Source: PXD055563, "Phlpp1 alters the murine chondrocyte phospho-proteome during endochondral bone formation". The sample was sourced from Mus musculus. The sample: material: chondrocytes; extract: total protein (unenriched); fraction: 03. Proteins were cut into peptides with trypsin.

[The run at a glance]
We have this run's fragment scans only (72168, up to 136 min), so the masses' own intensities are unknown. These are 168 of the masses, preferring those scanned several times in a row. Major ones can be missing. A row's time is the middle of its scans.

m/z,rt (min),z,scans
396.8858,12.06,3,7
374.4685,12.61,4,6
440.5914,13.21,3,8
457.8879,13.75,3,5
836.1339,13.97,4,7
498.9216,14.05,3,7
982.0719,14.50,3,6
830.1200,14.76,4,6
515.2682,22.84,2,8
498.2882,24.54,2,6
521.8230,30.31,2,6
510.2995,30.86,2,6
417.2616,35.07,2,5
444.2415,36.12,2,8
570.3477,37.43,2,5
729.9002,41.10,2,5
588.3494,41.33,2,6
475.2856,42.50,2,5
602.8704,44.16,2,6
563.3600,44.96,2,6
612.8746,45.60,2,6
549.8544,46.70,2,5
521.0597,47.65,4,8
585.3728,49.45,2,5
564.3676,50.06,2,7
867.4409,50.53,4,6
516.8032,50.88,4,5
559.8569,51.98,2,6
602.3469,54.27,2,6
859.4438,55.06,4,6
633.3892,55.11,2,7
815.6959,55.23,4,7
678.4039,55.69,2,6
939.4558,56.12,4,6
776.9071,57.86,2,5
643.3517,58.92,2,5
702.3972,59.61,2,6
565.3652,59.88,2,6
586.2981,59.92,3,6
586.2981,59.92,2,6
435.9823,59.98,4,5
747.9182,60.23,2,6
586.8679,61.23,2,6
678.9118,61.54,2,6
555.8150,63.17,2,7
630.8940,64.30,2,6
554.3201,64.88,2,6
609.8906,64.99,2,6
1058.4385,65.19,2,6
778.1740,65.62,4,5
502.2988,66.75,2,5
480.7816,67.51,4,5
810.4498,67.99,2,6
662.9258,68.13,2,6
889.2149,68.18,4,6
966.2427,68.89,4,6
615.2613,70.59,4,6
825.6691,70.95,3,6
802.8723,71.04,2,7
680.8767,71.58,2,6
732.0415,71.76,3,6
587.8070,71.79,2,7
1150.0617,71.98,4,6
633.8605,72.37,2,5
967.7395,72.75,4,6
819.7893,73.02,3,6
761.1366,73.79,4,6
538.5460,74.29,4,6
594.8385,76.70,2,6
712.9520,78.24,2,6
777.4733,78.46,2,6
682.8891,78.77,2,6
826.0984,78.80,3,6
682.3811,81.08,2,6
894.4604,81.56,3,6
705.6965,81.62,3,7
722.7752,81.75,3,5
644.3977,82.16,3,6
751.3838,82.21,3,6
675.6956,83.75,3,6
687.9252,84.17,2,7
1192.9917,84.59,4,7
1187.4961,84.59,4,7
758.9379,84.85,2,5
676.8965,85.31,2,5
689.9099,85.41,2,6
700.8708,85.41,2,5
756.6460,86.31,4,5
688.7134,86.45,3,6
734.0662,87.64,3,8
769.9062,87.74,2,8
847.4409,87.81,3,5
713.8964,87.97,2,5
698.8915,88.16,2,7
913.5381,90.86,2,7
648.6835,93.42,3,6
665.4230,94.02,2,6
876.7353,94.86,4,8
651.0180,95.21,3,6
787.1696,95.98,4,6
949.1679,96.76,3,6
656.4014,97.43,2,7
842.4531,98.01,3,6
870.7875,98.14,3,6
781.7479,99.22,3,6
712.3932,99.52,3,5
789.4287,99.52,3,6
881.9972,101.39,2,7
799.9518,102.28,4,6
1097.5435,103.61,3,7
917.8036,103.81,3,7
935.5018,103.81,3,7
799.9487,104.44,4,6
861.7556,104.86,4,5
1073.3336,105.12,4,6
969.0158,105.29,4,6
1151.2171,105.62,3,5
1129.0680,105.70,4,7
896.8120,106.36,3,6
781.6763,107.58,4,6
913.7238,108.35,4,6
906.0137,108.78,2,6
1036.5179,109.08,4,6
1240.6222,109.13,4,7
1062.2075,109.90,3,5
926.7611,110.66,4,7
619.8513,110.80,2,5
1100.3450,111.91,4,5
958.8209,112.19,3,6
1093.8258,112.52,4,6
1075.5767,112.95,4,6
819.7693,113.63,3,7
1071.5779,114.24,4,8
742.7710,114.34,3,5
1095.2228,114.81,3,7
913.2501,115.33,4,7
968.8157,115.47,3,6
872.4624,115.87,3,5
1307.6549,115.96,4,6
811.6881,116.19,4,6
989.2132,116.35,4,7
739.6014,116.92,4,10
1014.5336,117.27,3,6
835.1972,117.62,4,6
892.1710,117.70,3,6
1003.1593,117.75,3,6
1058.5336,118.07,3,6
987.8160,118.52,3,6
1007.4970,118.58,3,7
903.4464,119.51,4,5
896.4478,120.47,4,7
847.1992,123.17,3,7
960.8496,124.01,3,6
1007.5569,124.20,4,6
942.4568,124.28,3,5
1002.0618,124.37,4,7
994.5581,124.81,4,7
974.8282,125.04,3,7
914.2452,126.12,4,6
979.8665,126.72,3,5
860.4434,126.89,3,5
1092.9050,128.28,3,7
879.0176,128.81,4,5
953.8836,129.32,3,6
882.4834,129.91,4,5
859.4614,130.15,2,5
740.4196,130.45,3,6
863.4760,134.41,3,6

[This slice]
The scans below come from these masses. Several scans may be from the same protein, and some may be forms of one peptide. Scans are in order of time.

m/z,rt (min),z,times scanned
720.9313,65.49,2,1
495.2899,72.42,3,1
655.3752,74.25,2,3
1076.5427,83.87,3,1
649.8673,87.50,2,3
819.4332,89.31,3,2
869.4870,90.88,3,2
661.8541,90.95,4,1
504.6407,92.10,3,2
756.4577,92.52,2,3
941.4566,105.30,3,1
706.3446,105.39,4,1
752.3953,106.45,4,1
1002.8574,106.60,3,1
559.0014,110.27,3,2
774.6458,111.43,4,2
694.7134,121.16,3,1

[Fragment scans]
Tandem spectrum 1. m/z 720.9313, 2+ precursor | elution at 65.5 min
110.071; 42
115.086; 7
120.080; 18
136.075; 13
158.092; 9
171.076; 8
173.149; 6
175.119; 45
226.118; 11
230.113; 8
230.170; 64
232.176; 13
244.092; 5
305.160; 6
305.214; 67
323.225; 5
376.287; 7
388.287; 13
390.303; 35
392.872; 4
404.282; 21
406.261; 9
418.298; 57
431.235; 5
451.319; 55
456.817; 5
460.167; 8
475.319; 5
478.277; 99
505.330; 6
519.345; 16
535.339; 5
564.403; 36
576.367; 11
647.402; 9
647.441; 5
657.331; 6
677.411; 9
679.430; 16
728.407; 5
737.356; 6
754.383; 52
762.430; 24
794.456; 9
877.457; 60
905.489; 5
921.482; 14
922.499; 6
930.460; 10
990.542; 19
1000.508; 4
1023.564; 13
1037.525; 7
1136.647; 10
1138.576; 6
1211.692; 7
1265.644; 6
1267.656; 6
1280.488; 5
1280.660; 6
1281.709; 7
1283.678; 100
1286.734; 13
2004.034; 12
Sequences that fit: {"[TMTpro]-LTQDDIK[TMTpro]": 0.99}
Source protein: tRNA (adenine(58)-N(1))-methyltransferase non-catalytic subunit TRM6 (Trmt6, Q8CE96)
Ions assigned:
ion	m/z
tag ion	305.21
a1	390.30
b1	418.30
y1	451.32
int. TQDD	460.17
b2	519.35
y2	564.40
b3	647.40
y3	679.43
b4	762.43
y4	794.46
b5	877.46
y5-NH3	905.49
b6	990.54
y6	1023.56

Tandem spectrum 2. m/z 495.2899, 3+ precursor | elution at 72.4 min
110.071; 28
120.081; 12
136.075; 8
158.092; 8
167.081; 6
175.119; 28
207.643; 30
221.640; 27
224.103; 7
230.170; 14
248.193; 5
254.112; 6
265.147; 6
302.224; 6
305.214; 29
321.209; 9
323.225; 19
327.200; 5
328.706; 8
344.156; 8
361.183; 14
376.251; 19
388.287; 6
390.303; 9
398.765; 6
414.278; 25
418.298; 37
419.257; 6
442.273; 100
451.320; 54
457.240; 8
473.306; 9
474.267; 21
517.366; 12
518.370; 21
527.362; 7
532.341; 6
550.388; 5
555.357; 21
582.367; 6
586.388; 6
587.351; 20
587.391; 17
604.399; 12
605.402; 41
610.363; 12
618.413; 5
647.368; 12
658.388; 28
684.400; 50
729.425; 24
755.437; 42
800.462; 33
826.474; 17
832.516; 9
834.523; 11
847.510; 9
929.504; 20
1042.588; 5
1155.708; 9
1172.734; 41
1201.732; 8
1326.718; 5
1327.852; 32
Sequences that fit: {"[TMTpro]-HLEAAALLGER": 0.99}
Source protein: tRNA (adenine(58)-N(1))-methyltransferase non-catalytic subunit TRM6 (Trmt6, Q8CE96)
Ions assigned:
ion	m/z
imm(H)	110.07
y1-NH3	158.09
y1	175.12
b1(2+)	221.64
tag ion	305.21
int. AAAL	327.20
y3-NH3	344.16
y3	361.18
a1	414.28
b1	442.27
y4-NH3	457.24
y4	474.27
a2	527.36
b2	555.36
y5	587.35
y6	658.39
b3	684.40
y7	729.43
b4	755.44
y8	800.46
b5	826.47
y9	929.50
y10	1042.59

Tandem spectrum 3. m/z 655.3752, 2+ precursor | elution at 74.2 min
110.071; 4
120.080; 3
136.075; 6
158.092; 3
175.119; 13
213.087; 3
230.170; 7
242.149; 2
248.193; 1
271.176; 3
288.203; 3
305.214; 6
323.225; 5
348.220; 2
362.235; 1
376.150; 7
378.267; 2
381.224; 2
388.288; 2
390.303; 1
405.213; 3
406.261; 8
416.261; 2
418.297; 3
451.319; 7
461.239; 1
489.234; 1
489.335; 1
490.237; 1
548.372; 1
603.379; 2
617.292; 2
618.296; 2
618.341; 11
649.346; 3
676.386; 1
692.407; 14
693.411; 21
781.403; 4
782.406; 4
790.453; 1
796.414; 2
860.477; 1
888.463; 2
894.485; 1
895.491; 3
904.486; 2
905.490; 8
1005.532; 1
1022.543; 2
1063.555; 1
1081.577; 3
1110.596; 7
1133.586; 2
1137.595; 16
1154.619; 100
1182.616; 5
Sequences that fit: {"[TMTpro]-TPDYLQIR": 0.99}
Source protein: Procollagen galactosyltransferase 2 (Colgalt2, Q6NVG7)
Ions assigned:
ion	m/z
imm(Y)	136.08
y1-NH3	158.09
y1	175.12
y2-NH3	271.18
y2	288.20
tag ion	305.21
int. PDY	376.15
a1	378.27
int. YLQ	405.21
b1	406.26
y3	416.26
int. PDYL	489.23
int. PDYLQ	617.29
b3	618.34
y5	692.41
b4	781.40
b5	894.49
y7	904.49
b6	1022.54

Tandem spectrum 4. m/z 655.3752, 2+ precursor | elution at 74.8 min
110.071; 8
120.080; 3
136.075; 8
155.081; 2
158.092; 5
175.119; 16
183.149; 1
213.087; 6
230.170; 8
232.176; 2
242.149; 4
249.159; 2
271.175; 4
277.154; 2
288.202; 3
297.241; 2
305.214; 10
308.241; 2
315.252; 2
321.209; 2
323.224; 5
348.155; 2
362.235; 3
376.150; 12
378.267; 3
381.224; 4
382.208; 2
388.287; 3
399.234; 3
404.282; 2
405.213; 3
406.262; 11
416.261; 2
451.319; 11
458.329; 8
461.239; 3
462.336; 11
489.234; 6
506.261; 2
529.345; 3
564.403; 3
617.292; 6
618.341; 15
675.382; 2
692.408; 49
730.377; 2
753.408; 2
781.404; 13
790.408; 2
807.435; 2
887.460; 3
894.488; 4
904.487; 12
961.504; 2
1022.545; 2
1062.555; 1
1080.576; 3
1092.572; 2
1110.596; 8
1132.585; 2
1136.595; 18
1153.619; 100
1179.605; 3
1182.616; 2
The same precursor as scan 3. The peaks in common include that scan's b4, b5, b6, y1, y2, y3, y5 and y7.
Sequences that fit: {"[TMTpro]-TPDYLQIR": 0.99}
Source protein: Procollagen galactosyltransferase 2 (Colgalt2, Q6NVG7)
Ions assigned:
ion	m/z
imm(Y)	136.08
y1-NH3	158.09
y1	175.12
y2-NH3	271.18
y2	288.20
tag ion	305.21
int. PDY	376.15
a1	378.27
y3-NH3	399.23
int. YLQ	405.21
b1	406.26
y3	416.26
int. PDYL	489.23
y4	529.35
int. PDYLQ	617.29
b3	618.34
y5-NH3	675.38
y5	692.41
int. PDYLQI	730.38
a4	753.41
b4	781.40
y6-NH3	790.41
y6	807.44
y7-NH3	887.46
b5	894.49
y7	904.49
b6	1022.55

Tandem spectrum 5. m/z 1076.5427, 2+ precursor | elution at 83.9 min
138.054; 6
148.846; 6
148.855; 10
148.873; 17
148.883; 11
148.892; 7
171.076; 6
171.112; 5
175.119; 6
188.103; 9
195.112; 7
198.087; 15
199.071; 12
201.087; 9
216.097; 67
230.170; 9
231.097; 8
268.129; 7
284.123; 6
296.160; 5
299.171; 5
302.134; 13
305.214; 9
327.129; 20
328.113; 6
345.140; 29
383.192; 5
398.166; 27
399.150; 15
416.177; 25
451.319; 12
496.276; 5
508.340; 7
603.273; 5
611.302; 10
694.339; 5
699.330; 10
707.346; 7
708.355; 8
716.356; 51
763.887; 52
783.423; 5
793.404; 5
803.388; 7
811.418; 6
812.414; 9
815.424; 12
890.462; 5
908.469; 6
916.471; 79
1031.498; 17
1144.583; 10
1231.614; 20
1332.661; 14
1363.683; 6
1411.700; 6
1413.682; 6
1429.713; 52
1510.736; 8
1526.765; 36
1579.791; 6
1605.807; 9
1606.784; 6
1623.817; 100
Sequences that fit: {"NTEALPPPTSLDTVPSRDEL": 0.99}
Source protein: Procollagen galactosyltransferase 2 (Colgalt2, Q6NVG7)
Ions assigned:
ion	m/z
a2	188.10
int. PP	195.11
b2-H2O	198.09
b2-NH3	199.07
int. EA	201.09
b2	216.10
int. TE	231.10
int. TEA-H2O	284.12
int. PPT	296.16
int. TEA	302.13
b3-H2O	327.13
b3-NH3	328.11
b3	345.14
int. PPTS	383.19
b4-H2O	398.17
b4-NH3	399.15
b4	416.18
int. PPTSL	496.28
int. PPTSLD	611.30
y6-NH3	699.33
y6	716.36
y14(2+)	763.89
b8-NH3	803.39
y15(2+)	812.41
y7	815.42
y8	916.47
y9	1031.50
y10	1144.58
y11	1231.61
y12	1332.66
y13-H2O	1411.70
y13	1429.71
y14	1526.77
y15-H2O	1605.81
y15-NH3	1606.78
y15	1623.82

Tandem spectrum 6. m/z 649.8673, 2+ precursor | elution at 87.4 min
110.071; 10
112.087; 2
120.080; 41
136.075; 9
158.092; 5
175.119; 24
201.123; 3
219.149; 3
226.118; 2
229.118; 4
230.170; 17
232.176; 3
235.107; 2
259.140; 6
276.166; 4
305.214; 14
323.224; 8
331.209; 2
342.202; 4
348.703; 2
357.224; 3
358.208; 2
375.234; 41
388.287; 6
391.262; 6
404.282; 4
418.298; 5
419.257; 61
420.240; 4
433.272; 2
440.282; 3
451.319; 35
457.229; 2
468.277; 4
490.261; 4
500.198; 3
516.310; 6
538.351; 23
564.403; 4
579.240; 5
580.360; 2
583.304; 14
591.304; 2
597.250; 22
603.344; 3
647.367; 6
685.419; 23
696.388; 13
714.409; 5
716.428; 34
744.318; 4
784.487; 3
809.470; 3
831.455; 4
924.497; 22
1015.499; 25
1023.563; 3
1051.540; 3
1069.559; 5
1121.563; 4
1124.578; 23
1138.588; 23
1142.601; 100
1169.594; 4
Sequences that fit: {"[TMTpro]-YDLLDVTR": 0.99}
Source protein: Alpha-N-acetylglucosaminidase (Naglu, O88325)
Ions assigned:
ion	m/z
imm(R-NH3)	112.09
imm(Y)	136.08
y1-NH3	158.09
y1	175.12
y2-NH3	259.14
y2	276.17
tag ion	305.21
int. DLL	342.20
y3-H2O	357.22
y3-NH3	358.21
y3	375.23
a1	440.28
int. DLLD	457.23
b1	468.28
y4	490.26
b2	583.30
y5	603.34
b3	696.39
y6	716.43
b4	809.47
y7	831.46
b5	924.50
b6	1023.56

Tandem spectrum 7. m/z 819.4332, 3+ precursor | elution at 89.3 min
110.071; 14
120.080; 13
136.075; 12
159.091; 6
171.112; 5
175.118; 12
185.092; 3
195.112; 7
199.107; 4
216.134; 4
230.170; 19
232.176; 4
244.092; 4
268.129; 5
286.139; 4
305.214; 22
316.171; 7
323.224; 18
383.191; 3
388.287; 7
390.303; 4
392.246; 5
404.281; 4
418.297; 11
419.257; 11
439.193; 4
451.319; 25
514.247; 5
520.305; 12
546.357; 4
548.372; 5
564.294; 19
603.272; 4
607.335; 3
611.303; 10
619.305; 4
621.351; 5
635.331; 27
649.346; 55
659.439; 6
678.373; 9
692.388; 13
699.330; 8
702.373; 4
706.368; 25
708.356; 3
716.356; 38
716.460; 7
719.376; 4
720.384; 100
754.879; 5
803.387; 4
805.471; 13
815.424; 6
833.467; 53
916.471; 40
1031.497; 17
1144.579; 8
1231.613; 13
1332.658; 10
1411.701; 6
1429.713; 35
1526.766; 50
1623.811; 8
Against scan 5, this peptide measures about 304.21 Da heavier. Recurring here: that scan's y8, y9, y10, y11, y12, y13, y14 and y15. Shifted by that mass: that scan's b2 to 520.31, b3 to 649.35, b4 to 720.38.
Sequences that fit: {"[TMTpro]-NTEALPPPTSLDTVPSRDEL": 0.99}
Source protein: Procollagen galactosyltransferase 2 (Colgalt2, Q6NVG7)
Ions assigned:
ion	m/z
int. PT-CO	171.11
int. PS	185.09
int. PP	195.11
int. PT	199.11
int. PTS-H2O	268.13
int. PTS	286.14
tag ion	305.21
int. PPTS	383.19
b1	419.26
int. PTSLD	514.25
b2	520.31
int. PPTSLD	611.30
y5	619.31
a3	621.35
b3	649.35
a4	692.39
y6-NH3	699.33
b4-H2O	702.37
y6	716.36
b4	720.38
y14-H2O(2+)	754.88
a5	805.47
y7	815.42
b5	833.47
y8	916.47
y9	1031.50
y10	1144.58
y11	1231.61
y12	1332.66
y13-H2O	1411.70
y13	1429.71
y14	1526.77
y15	1623.81

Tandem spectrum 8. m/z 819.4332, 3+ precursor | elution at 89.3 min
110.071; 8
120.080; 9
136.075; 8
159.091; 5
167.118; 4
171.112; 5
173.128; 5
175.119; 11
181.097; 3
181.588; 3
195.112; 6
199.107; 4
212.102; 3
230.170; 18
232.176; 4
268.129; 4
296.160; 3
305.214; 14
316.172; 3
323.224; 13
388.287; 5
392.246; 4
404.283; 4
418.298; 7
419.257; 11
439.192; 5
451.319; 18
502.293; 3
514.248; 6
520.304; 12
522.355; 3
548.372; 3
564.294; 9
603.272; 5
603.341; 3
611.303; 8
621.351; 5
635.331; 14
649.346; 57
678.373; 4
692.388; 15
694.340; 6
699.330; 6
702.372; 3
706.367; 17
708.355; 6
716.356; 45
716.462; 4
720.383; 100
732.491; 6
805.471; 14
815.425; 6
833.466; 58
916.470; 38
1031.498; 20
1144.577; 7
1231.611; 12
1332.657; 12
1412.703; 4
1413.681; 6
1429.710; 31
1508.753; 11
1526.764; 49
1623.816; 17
Same precursor as scan 7 and at about the same time. Shared peaks include that scan's y8, y9, y10, y11, y12, y13, y14 and y15.
Sequences that fit: {"[TMTpro]-NTEALPPPTSLDTVPSRDEL": 0.99}
Source protein: Procollagen galactosyltransferase 2 (Colgalt2, Q6NVG7)
Ions assigned:
ion	m/z
int. PP-CO	167.12
int. PT-CO	171.11
int. PT-H2O	181.10
int. PP	195.11
int. PT	199.11
int. PPT	296.16
tag ion	305.21
b1	419.26
b2-H2O	502.29
int. PTSLD	514.25
b2	520.30
int. PPTSLD	611.30
a3	621.35
b3	649.35
a4	692.39
y6-NH3	699.33
b4-H2O	702.37
y6	716.36
b4	720.38
a5	805.47
y7	815.43
b5	833.47
y8	916.47
y9	1031.50
y10	1144.58
y11	1231.61
y12	1332.66
y13	1429.71
y14-H2O	1508.75
y14	1526.76
y15	1623.82

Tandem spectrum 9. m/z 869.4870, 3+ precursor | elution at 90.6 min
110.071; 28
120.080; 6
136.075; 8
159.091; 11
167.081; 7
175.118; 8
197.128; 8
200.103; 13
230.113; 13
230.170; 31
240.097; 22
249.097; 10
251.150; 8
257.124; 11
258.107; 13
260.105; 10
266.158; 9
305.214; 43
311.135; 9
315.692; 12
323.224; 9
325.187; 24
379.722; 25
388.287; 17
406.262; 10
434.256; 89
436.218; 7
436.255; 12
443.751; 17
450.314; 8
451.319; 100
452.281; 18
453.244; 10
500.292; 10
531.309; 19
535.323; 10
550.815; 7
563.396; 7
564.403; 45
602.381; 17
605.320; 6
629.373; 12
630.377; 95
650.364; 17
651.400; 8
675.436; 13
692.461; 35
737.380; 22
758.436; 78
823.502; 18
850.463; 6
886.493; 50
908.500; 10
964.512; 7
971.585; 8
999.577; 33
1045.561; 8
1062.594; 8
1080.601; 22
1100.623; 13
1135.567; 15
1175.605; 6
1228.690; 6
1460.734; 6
Sequences that fit: {"[TMTpro]-EPVQQLTQAQVEQMQLK[TMTpro]": 0.99}
Source protein: Spermidine synthase (Srm, Q64674)
Ions assigned:
ion	m/z
int. PV	197.13
int. QA	200.10
int. TQ	230.11
int. EQ-H2O	240.10
int. QQ	257.12
int. EQ	258.11
int. QM	260.11
tag ion	305.21
int. PVQ	325.19
a1	406.26
b1	434.26
y1	451.32
int. PVQQ	453.24
b2	531.31
y2	564.40
a3	602.38
b3	630.38
y3-NH3	675.44
y3	692.46
b4	758.44
y4	823.50
b5	886.49
a6	971.59
b6	999.58
y6-H2O	1062.59
y6	1080.60
b7	1100.62
b8	1228.69

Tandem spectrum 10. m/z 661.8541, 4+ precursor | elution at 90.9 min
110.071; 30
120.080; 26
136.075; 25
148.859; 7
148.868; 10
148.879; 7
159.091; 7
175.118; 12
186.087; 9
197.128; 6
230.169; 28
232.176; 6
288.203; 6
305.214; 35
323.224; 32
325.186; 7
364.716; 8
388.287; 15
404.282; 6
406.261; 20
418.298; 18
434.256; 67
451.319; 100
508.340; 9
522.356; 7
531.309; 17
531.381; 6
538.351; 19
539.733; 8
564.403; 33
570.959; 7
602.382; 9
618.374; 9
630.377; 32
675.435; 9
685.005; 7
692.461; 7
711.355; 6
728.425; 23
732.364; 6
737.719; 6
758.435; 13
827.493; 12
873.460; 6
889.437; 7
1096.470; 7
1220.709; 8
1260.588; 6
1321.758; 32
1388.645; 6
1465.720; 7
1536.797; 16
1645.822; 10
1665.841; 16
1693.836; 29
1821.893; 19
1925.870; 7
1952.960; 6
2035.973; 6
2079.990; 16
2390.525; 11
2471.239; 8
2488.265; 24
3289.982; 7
Compared with scan 9, the neutral mass is about 37.95 Da heavier. The peaks in common include scan 9's b1, b2, b3, b4, y1, y2 and y3.
Sequences that fit: {"[TMTpro]-EPVQQLTQAQVEQMQLK[TMTpro] + a calcium ion in place of two protons (+37.947 Da) (site open)": 0.90}
Source protein: Spermidine synthase (Srm, Q64674)
Ions assigned:
ion	m/z
tag ion	305.21
int. PVQ	325.19
a1	406.26
b1	434.26
y1	451.32
b2	531.31
y2	564.40
a3	602.38
b3	630.38
y3-NH3	675.44
y3	692.46
b4	758.44
y11	1645.82
a12	1665.84
b12	1693.84
b13	1821.89

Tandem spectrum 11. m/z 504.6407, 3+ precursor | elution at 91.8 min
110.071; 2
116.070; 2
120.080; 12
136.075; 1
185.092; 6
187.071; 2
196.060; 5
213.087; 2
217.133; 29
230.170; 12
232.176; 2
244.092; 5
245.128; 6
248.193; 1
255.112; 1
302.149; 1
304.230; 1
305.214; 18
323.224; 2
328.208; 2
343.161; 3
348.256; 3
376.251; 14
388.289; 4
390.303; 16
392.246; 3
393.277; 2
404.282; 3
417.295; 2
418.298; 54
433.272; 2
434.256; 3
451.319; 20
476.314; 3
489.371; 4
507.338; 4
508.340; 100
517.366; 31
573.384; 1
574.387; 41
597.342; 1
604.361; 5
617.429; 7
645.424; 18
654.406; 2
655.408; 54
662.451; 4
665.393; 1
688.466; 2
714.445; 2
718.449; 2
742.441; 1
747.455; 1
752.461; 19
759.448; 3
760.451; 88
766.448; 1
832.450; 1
Sequences that fit: {"[TMTpro]-LVGADPFGK[TMTpro]": 0.99}
Source protein: Procollagen galactosyltransferase 2 (Colgalt2, Q6NVG7)
Ions assigned:
ion	m/z
imm(F)	120.08
int. DP-CO	185.09
int. AD	187.07
int. DP	213.09
int. PF-CO	217.13
int. GAD	244.09
int. PF	245.13
int. PFG	302.15
tag ion	305.21
y3(2+)	328.21
int. VGAD	343.16
a1	390.30
b1	418.30
y1	451.32
a2	489.37
y2	508.34
b2	517.37
b3	574.39
a4	617.43
b4	645.42
y3	655.41
b5-H2O	742.44
y4	752.46
b5	760.45

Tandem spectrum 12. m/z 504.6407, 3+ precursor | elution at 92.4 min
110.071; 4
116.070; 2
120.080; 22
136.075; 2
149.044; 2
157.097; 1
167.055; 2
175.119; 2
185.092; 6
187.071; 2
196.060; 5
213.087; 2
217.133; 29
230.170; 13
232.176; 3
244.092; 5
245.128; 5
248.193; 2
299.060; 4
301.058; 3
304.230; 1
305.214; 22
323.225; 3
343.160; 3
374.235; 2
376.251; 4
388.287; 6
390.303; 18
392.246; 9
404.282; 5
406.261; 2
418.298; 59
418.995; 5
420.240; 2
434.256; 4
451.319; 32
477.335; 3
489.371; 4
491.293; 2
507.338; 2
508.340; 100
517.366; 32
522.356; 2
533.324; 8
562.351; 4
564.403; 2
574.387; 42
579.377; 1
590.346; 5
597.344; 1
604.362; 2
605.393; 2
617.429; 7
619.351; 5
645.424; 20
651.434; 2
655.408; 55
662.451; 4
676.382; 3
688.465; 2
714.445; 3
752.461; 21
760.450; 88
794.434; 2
Same precursor as scan 11. Recurring here: that scan's b2, b3, b4, b5, y1, y2, y3 and y4.
Sequences that fit: {"[TMTpro]-LVGADPFGK[TMTpro]": 0.99}
Source protein: Procollagen galactosyltransferase 2 (Colgalt2, Q6NVG7)
Ions assigned:
ion	m/z
imm(F)	120.08
int. VG	157.10
int. DP-CO	185.09
int. AD	187.07
int. DP	213.09
int. PF-CO	217.13
int. GAD	244.09
int. PF	245.13
tag ion	305.21
int. VGAD	343.16
a1	390.30
b1	418.30
y1	451.32
a2	489.37
y2	508.34
b2	517.37
b3	574.39
a4	617.43
b4	645.42
y3	655.41
y4	752.46
b5	760.45

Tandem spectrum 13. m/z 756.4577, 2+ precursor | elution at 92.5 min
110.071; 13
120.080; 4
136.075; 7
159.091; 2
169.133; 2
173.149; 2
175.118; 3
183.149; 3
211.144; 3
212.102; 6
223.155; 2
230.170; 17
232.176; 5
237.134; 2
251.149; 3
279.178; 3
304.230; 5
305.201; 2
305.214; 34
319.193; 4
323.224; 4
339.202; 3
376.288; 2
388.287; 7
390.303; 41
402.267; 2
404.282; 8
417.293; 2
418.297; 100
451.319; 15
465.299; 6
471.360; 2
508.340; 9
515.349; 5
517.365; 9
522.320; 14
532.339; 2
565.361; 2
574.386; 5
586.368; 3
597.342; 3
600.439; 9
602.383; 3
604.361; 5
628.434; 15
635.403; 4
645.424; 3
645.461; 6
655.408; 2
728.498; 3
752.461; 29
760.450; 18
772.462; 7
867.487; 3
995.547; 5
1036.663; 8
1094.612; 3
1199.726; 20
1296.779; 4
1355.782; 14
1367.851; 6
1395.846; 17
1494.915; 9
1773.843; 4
Same neutral mass as scan 11, in a different charge state. The peaks in common include that scan's b2, b3, b4, b5, y1, y2, y3 and y4.
Sequences that fit: {"[TMTpro]-LVGADPFGK[TMTpro]": 0.99}
Source protein: Procollagen galactosyltransferase 2 (Colgalt2, Q6NVG7)
Ions assigned:
ion	m/z
imm(F)	120.08
tag ion	305.21
a1	390.30
b1	418.30
y1	451.32
y2	508.34
b2	517.37
b3	574.39
b4	645.42
y3	655.41
y4	752.46
b5	760.45
y5	867.49
y7	995.55
y8	1094.61

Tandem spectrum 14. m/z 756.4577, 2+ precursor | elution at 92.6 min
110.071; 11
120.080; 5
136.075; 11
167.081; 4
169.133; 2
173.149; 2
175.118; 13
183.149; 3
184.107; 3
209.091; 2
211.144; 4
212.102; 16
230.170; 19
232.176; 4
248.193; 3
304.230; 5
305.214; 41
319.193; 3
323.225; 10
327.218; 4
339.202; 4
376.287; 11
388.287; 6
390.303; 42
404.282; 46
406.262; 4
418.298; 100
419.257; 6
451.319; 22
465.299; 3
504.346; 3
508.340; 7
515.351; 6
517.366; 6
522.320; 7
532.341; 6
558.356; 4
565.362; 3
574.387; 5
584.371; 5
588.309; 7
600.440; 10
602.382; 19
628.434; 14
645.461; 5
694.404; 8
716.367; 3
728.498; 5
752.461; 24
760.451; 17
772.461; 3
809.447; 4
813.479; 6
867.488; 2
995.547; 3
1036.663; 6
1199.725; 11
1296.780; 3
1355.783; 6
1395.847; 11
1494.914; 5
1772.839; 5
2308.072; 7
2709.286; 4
Same precursor as scan 13 and at about the same time. The peaks in common include that scan's b2, b3, b5, y1, y2, y4, y5 and y7.
Sequences that fit: {"[TMTpro]-LVGADPFGK[TMTpro]": 0.99}
Source protein: Procollagen galactosyltransferase 2 (Colgalt2, Q6NVG7)
Ions assigned:
ion	m/z
imm(F)	120.08
tag ion	305.21
a1	390.30
b1	418.30
y1	451.32
y2	508.34
b2	517.37
b3	574.39
y4	752.46
b5	760.45
y5	867.49
y7	995.55

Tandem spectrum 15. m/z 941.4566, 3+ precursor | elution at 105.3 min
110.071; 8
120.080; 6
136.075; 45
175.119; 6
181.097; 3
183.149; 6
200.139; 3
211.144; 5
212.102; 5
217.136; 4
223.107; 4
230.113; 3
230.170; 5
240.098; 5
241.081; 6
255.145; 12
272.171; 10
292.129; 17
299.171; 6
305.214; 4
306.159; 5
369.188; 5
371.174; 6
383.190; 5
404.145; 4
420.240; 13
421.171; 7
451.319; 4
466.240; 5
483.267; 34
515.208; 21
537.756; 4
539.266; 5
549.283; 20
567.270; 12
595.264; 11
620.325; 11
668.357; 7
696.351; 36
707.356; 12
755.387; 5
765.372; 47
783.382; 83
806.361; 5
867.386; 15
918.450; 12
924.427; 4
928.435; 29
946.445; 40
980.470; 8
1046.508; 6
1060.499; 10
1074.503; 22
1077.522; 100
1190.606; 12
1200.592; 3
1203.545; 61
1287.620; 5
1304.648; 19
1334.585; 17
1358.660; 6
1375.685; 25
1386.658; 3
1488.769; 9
Sequences that fit: {"[TMTpro]-DEFSYQEMIANLPLC[Carbamidomethyl]SHPNPR": 0.99}
Source protein: Spermidine synthase (Srm, Q64674)
Ions assigned:
ion	m/z
imm(H)	110.07
imm(F)	120.08
imm(Y)	136.08
y1	175.12
int. LP-CO	183.15
int. LP	211.14
int. PN	212.10
y2-NH3	255.15
y2	272.17
int. YQ	292.13
int. IAN	299.17
tag ion	305.21
y3-NH3	369.19
int. PLC[Carbamidomethyl]	371.17
b1	420.24
int. YQE	421.17
y4-NH3	466.24
y4	483.27
y9(2+)	539.27
b2	549.28
int. PLC[Carbamidomethyl]SH	595.26
y5	620.33
a3	668.36
b3	696.35
y6	707.36
a4	755.39
b4-H2O	765.37
b4	783.38
y7	867.39
a5	918.45
b5-H2O	928.44
b5	946.45
y8	980.47
a6	1046.51
y9-NH3	1060.50
b6	1074.50
y9	1077.52
y10	1190.61
b7	1203.55
y11-NH3	1287.62
y11	1304.65
b8	1334.59
y12-NH3	1358.66
y12	1375.69
y13	1488.77

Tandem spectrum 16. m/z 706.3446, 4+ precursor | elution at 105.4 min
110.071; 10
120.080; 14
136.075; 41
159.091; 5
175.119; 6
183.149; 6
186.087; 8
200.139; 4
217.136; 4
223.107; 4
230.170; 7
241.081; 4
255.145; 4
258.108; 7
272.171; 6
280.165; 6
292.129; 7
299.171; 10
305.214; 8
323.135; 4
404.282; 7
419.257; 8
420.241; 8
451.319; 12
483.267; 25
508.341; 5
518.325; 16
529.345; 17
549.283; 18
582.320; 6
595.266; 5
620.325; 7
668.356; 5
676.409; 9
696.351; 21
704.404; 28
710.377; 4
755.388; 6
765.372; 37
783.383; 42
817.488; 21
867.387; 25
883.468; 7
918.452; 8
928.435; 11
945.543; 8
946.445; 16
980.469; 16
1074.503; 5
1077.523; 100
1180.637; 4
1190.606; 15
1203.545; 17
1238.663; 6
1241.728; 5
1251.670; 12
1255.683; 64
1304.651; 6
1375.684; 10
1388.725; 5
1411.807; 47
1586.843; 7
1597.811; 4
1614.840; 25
Same neutral mass as scan 15, at another charge and at about the same time. The peaks in common include scan 15's y4, y5, y7, y8, y9, y10, y11 and y12.
Sequences that fit: {"[TMTpro]-DEFSYQEMIANLPLC[Carbamidomethyl]SHPNPR": 0.99}
Source protein: Spermidine synthase (Srm, Q64674)
Ions assigned:
ion	m/z
imm(H)	110.07
imm(F)	120.08
imm(Y)	136.08
y1	175.12
int. AN	186.09
y2-NH3	255.15
int. QE	258.11
y2	272.17
int. YQ	292.13
int. IAN	299.17
tag ion	305.21
b1	420.24
y4	483.27
b2	549.28
int. PLC[Carbamidomethyl]SH	595.27
y5	620.33
a3	668.36
b3	696.35
a4	755.39
b4-H2O	765.37
b4	783.38
y7	867.39
a5	918.45
b5-H2O	928.44
b5	946.45
y8	980.47
b6	1074.50
y9	1077.52
y10	1190.61
b7	1203.55
y11	1304.65
y12	1375.68

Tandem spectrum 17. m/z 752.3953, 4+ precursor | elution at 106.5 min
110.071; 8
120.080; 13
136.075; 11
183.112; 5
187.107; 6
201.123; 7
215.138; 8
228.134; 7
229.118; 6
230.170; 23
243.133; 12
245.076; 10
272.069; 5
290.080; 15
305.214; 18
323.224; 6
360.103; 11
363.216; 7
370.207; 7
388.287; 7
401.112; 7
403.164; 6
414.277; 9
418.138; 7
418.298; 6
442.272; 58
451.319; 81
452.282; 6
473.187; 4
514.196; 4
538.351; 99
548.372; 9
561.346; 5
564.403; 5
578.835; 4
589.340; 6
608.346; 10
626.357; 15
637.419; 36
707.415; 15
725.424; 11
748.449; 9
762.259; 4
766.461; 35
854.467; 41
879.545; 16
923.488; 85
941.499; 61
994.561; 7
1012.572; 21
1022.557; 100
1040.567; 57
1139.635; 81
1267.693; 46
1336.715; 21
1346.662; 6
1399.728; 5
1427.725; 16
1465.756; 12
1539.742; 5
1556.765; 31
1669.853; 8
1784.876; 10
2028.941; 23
Sequences that fit: {"[TMTpro]-HPSVESVVQC[Carbamidomethyl]EIDEDVIEVSK[TMTpro]": 0.99}
Source protein: Spermidine synthase (Srm, Q64674)
Ions assigned:
ion	m/z
imm(H)	110.07
int. SV	187.11
int. VE-CO	201.12
int. EI-CO	215.14
int. VQ	228.13
int. VE	229.12
int. EI	243.13
int. DE	245.08
int. C[Carbamidomethyl]E-H2O	272.07
int. C[Carbamidomethyl]E	290.08
tag ion	305.21
int. DED	360.10
b4(2+)	363.22
int. C[Carbamidomethyl]EI	403.16
a1	414.28
int. QC[Carbamidomethyl]E	418.14
b1	442.27
y1	451.32
int. IDED	473.19
y2	538.35
b3-H2O	608.35
b3	626.36
y3	637.42
b4-H2O	707.42
b4	725.42
y4-H2O	748.45
y4	766.46
b5	854.47
y5	879.55
b6-H2O	923.49
b6	941.50
a7	1012.57
b7-H2O	1022.56
b7	1040.57
b8	1139.64
b9	1267.69
a10	1399.73
b10	1427.73
b11-NH3	1539.74
b11	1556.77
b12	1669.85
b13	1784.88
b15	2028.94

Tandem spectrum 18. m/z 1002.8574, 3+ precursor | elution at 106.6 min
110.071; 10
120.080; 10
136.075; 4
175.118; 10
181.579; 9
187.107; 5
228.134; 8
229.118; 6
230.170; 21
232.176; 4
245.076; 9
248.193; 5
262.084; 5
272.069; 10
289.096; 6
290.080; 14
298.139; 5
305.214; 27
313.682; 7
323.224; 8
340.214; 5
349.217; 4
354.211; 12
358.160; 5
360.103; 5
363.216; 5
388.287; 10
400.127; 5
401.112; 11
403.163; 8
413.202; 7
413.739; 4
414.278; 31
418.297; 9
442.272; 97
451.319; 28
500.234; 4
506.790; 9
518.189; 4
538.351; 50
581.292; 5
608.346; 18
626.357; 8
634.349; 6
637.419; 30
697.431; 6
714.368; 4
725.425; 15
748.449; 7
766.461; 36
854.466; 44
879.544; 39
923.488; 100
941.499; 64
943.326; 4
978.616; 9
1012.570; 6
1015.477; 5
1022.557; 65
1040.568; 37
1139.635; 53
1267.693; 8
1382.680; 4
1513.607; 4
The same neutral mass as scan 17, in a different charge state and at about the same time. The peaks in common include that scan's b7, b8, b9, y1, y2, y3, y4 and y5.
Sequences that fit: {"[TMTpro]-HPSVESVVQC[Carbamidomethyl]EIDEDVIEVSK[TMTpro]": 0.99}
Source protein: Spermidine synthase (Srm, Q64674)
Ions assigned:
ion	m/z
imm(H)	110.07
int. SV	187.11
int. VQ	228.13
int. VE	229.12
int. DE	245.08
int. C[Carbamidomethyl]E-CO	262.08
int. C[Carbamidomethyl]E-H2O	272.07
int. QC[Carbamidomethyl]	289.10
int. C[Carbamidomethyl]E	290.08
tag ion	305.21
b3(2+)	313.68
b4-H2O(2+)	354.21
int. EID	358.16
int. DED	360.10
b4(2+)	363.22
int. C[Carbamidomethyl]EI	403.16
int. PSVE	413.20
a1	414.28
b1	442.27
y1	451.32
int. PSVES	500.23
int. C[Carbamidomethyl]EID	518.19
y2	538.35
b3-H2O	608.35
b3	626.36
b9(2+)	634.35
y3	637.42
a4	697.43
b10(2+)	714.37
b4	725.43
y4-H2O	748.45
y4	766.46
b5	854.47
y5	879.54
b6-H2O	923.49
b6	941.50
y6	978.62
a7	1012.57
b7-H2O	1022.56
b7	1040.57
b8	1139.64
b9	1267.69

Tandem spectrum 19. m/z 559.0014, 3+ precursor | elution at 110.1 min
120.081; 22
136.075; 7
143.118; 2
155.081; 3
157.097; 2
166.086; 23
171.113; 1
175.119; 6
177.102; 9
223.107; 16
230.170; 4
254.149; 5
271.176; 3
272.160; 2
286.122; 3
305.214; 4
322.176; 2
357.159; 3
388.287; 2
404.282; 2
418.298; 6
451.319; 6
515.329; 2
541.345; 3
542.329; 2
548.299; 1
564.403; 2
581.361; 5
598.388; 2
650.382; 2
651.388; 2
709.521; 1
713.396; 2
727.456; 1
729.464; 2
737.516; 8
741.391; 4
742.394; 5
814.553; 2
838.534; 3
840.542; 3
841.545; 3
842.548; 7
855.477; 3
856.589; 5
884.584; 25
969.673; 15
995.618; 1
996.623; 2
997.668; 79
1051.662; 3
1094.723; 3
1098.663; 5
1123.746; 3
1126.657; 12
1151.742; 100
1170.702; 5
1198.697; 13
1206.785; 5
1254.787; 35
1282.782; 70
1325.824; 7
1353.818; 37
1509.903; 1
Sequences that fit: {"[TMTpro]-K[TMTpro]FLPGMAVGF": 0.99}
Source protein: Spermidine synthase (Srm, Q64674)
Ions assigned:
ion	m/z
imm(F)	120.08
int. AV-CO	143.12
int. PG	155.08
int. VG	157.10
y1	166.09
int. AV	171.11
y2	223.11
int. PGM	286.12
tag ion	305.21
y3	322.18
int. PGMA	357.16
a1	709.52
b1	737.52
a2	856.59
b2	884.58
a3	969.67
b3	997.67
b4	1094.72
a5	1123.75
b5	1151.74
a6	1254.79
b6	1282.78
a7	1325.82
b7	1353.82
b9	1509.90

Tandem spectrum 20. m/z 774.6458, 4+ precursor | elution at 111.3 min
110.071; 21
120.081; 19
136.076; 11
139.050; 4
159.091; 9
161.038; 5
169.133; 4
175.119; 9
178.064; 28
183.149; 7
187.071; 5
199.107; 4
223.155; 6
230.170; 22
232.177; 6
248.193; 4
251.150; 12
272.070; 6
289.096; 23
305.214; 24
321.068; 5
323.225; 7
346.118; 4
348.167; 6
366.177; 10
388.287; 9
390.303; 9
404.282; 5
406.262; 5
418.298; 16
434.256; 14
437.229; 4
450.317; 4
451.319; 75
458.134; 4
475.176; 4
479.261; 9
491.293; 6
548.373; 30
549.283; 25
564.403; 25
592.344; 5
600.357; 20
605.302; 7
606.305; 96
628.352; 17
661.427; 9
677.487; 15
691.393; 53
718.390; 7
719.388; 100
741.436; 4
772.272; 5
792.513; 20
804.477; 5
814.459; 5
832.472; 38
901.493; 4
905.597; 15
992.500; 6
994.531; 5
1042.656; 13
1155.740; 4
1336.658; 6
Sequences that fit: {"[TMTpro]-EDGILC[Carbamidomethyl]C[Carbamidomethyl]QGEC[Carbamidomethyl]QWLHLDLIK[TMTpro]": 0.99}
Source protein: Spermidine synthase (Srm, Q64674)
Ions assigned:
ion	m/z
imm(H)	110.07
imm(W)	159.09
int. GE	187.07
int. LH-CO	223.16
int. LH	251.15
int. C[Carbamidomethyl]Q	289.10
tag ion	305.21
int. C[Carbamidomethyl]C[Carbamidomethyl]	321.07
int. C[Carbamidomethyl]QG	346.12
int. HLD	366.18
a1	406.26
b1	434.26
int. WLH	437.23
y1	451.32
int. C[Carbamidomethyl]QW	475.18
int. LHLD	479.26
b2	549.28
y2	564.40
b3	606.31
y3	677.49
a4	691.39
b4	719.39
y4	792.51
a5	804.48
b5-H2O	814.46
b5	832.47
y5	905.60
b6	992.50
y6	1042.66
y7	1155.74

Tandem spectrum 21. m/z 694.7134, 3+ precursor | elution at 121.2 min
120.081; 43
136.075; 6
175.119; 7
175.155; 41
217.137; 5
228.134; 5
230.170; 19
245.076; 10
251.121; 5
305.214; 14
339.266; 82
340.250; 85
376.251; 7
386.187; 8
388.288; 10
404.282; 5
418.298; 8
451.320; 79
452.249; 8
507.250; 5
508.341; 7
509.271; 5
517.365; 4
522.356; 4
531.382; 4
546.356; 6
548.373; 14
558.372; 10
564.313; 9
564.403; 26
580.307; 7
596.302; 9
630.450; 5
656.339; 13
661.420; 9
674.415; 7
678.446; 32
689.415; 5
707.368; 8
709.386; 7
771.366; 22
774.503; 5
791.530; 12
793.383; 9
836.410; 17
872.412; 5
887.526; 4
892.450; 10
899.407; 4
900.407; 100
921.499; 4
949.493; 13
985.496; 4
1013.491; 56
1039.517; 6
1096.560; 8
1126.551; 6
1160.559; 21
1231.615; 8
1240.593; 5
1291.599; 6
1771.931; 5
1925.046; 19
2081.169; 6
Sequences that fit: {"[TMTpro]-M[Oxidation]GFDEIFMINLK[TMTpro]": 0.99}
Source protein: Procollagen galactosyltransferase 2 (Colgalt2, Q6NVG7)
Ions assigned:
ion	m/z
imm(F)	120.08
int. IN	228.13
int. DE	245.08
tag ion	305.21
y1	451.32
b1	452.25
b2	509.27
y2	564.40
b3	656.34
y3-NH3	661.42
y3	678.45
b4-CH4SO	707.37
b4	771.37
y4-NH3	774.50
y4	791.53
b5-CH4SO	836.41
a5	872.41
b5	900.41
b6-CH4SO	949.49
a6	985.50
b6	1013.49
b7-CH4SO	1096.56
b7	1160.56
b8	1291.60

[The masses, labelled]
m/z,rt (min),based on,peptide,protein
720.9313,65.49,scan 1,[TMTpro]-LTQDDIK[TMTpro],Trmt6
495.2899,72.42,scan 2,[TMTpro]-HLEAAALLGER,Trmt6
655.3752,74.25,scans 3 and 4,[TMTpro]-TPDYLQIR,Colgalt2
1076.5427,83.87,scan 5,NTEALPPPTSLDTVPSRDEL,Colgalt2
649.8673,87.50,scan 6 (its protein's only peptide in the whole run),[TMTpro]-YDLLDVTR,Naglu (rests on one peptide)
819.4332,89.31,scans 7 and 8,[TMTpro]-NTEALPPPTSLDTVPSRDEL,Colgalt2
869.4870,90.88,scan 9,[TMTpro]-EPVQQLTQAQVEQMQLK[TMTpro],Srm
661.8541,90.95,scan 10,[TMTpro]-EPVQQLTQAQVEQMQLK[TMTpro] with a calcium ion in place of two protons (+37.947 Da) (unlocalised),Srm
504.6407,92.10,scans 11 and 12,[TMTpro]-LVGADPFGK[TMTpro],Colgalt2
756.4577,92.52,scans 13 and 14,[TMTpro]-LVGADPFGK[TMTpro],Colgalt2
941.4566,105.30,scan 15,[TMTpro]-DEFSYQEMIANLPLC[Carbamidomethyl]SHPNPR,Srm
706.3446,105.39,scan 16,[TMTpro]-DEFSYQEMIANLPLC[Carbamidomethyl]SHPNPR,Srm
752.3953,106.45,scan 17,[TMTpro]-HPSVESVVQC[Carbamidomethyl]EIDEDVIEVSK[TMTpro],Srm
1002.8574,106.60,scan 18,[TMTpro]-HPSVESVVQC[Carbamidomethyl]EIDEDVIEVSK[TMTpro],Srm
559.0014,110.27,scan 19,[TMTpro]-K[TMTpro]FLPGMAVGF,Srm
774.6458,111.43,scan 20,[TMTpro]-EDGILC[Carbamidomethyl]C[Carbamidomethyl]QGEC[Carbamidomethyl]QWLHLDLIK[TMTpro],Srm
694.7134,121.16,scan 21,[TMTpro]-M[Oxidation]GFDEIFMINLK[TMTpro],Colgalt2

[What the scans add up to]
- Scans 1 and 2: 2 peptides of tRNA (adenine(58)-N(1))-methyltransferase non-catalytic subunit TRM6 (Trmt6, Q8CE96). These scans cover residues 107-113 and 357-367 of its 497 residues.
- Scans 3, 4, 5, 7, 8, 11, 12, 13, 14 and 21: 4 peptides of Procollagen galactosyltransferase 2 (Colgalt2, Q6NVG7). These scans cover residues 214-221, 338-349, 509-517 and 606-625 of its 625 residues.
- Scans 9, 10, 15, 16, 17, 18, 19 and 20: 5 peptides of Spermidine synthase (Srm, Q64674). These scans cover residues 75-95, 114-144, 199-218 and 261-277 of its 302 residues.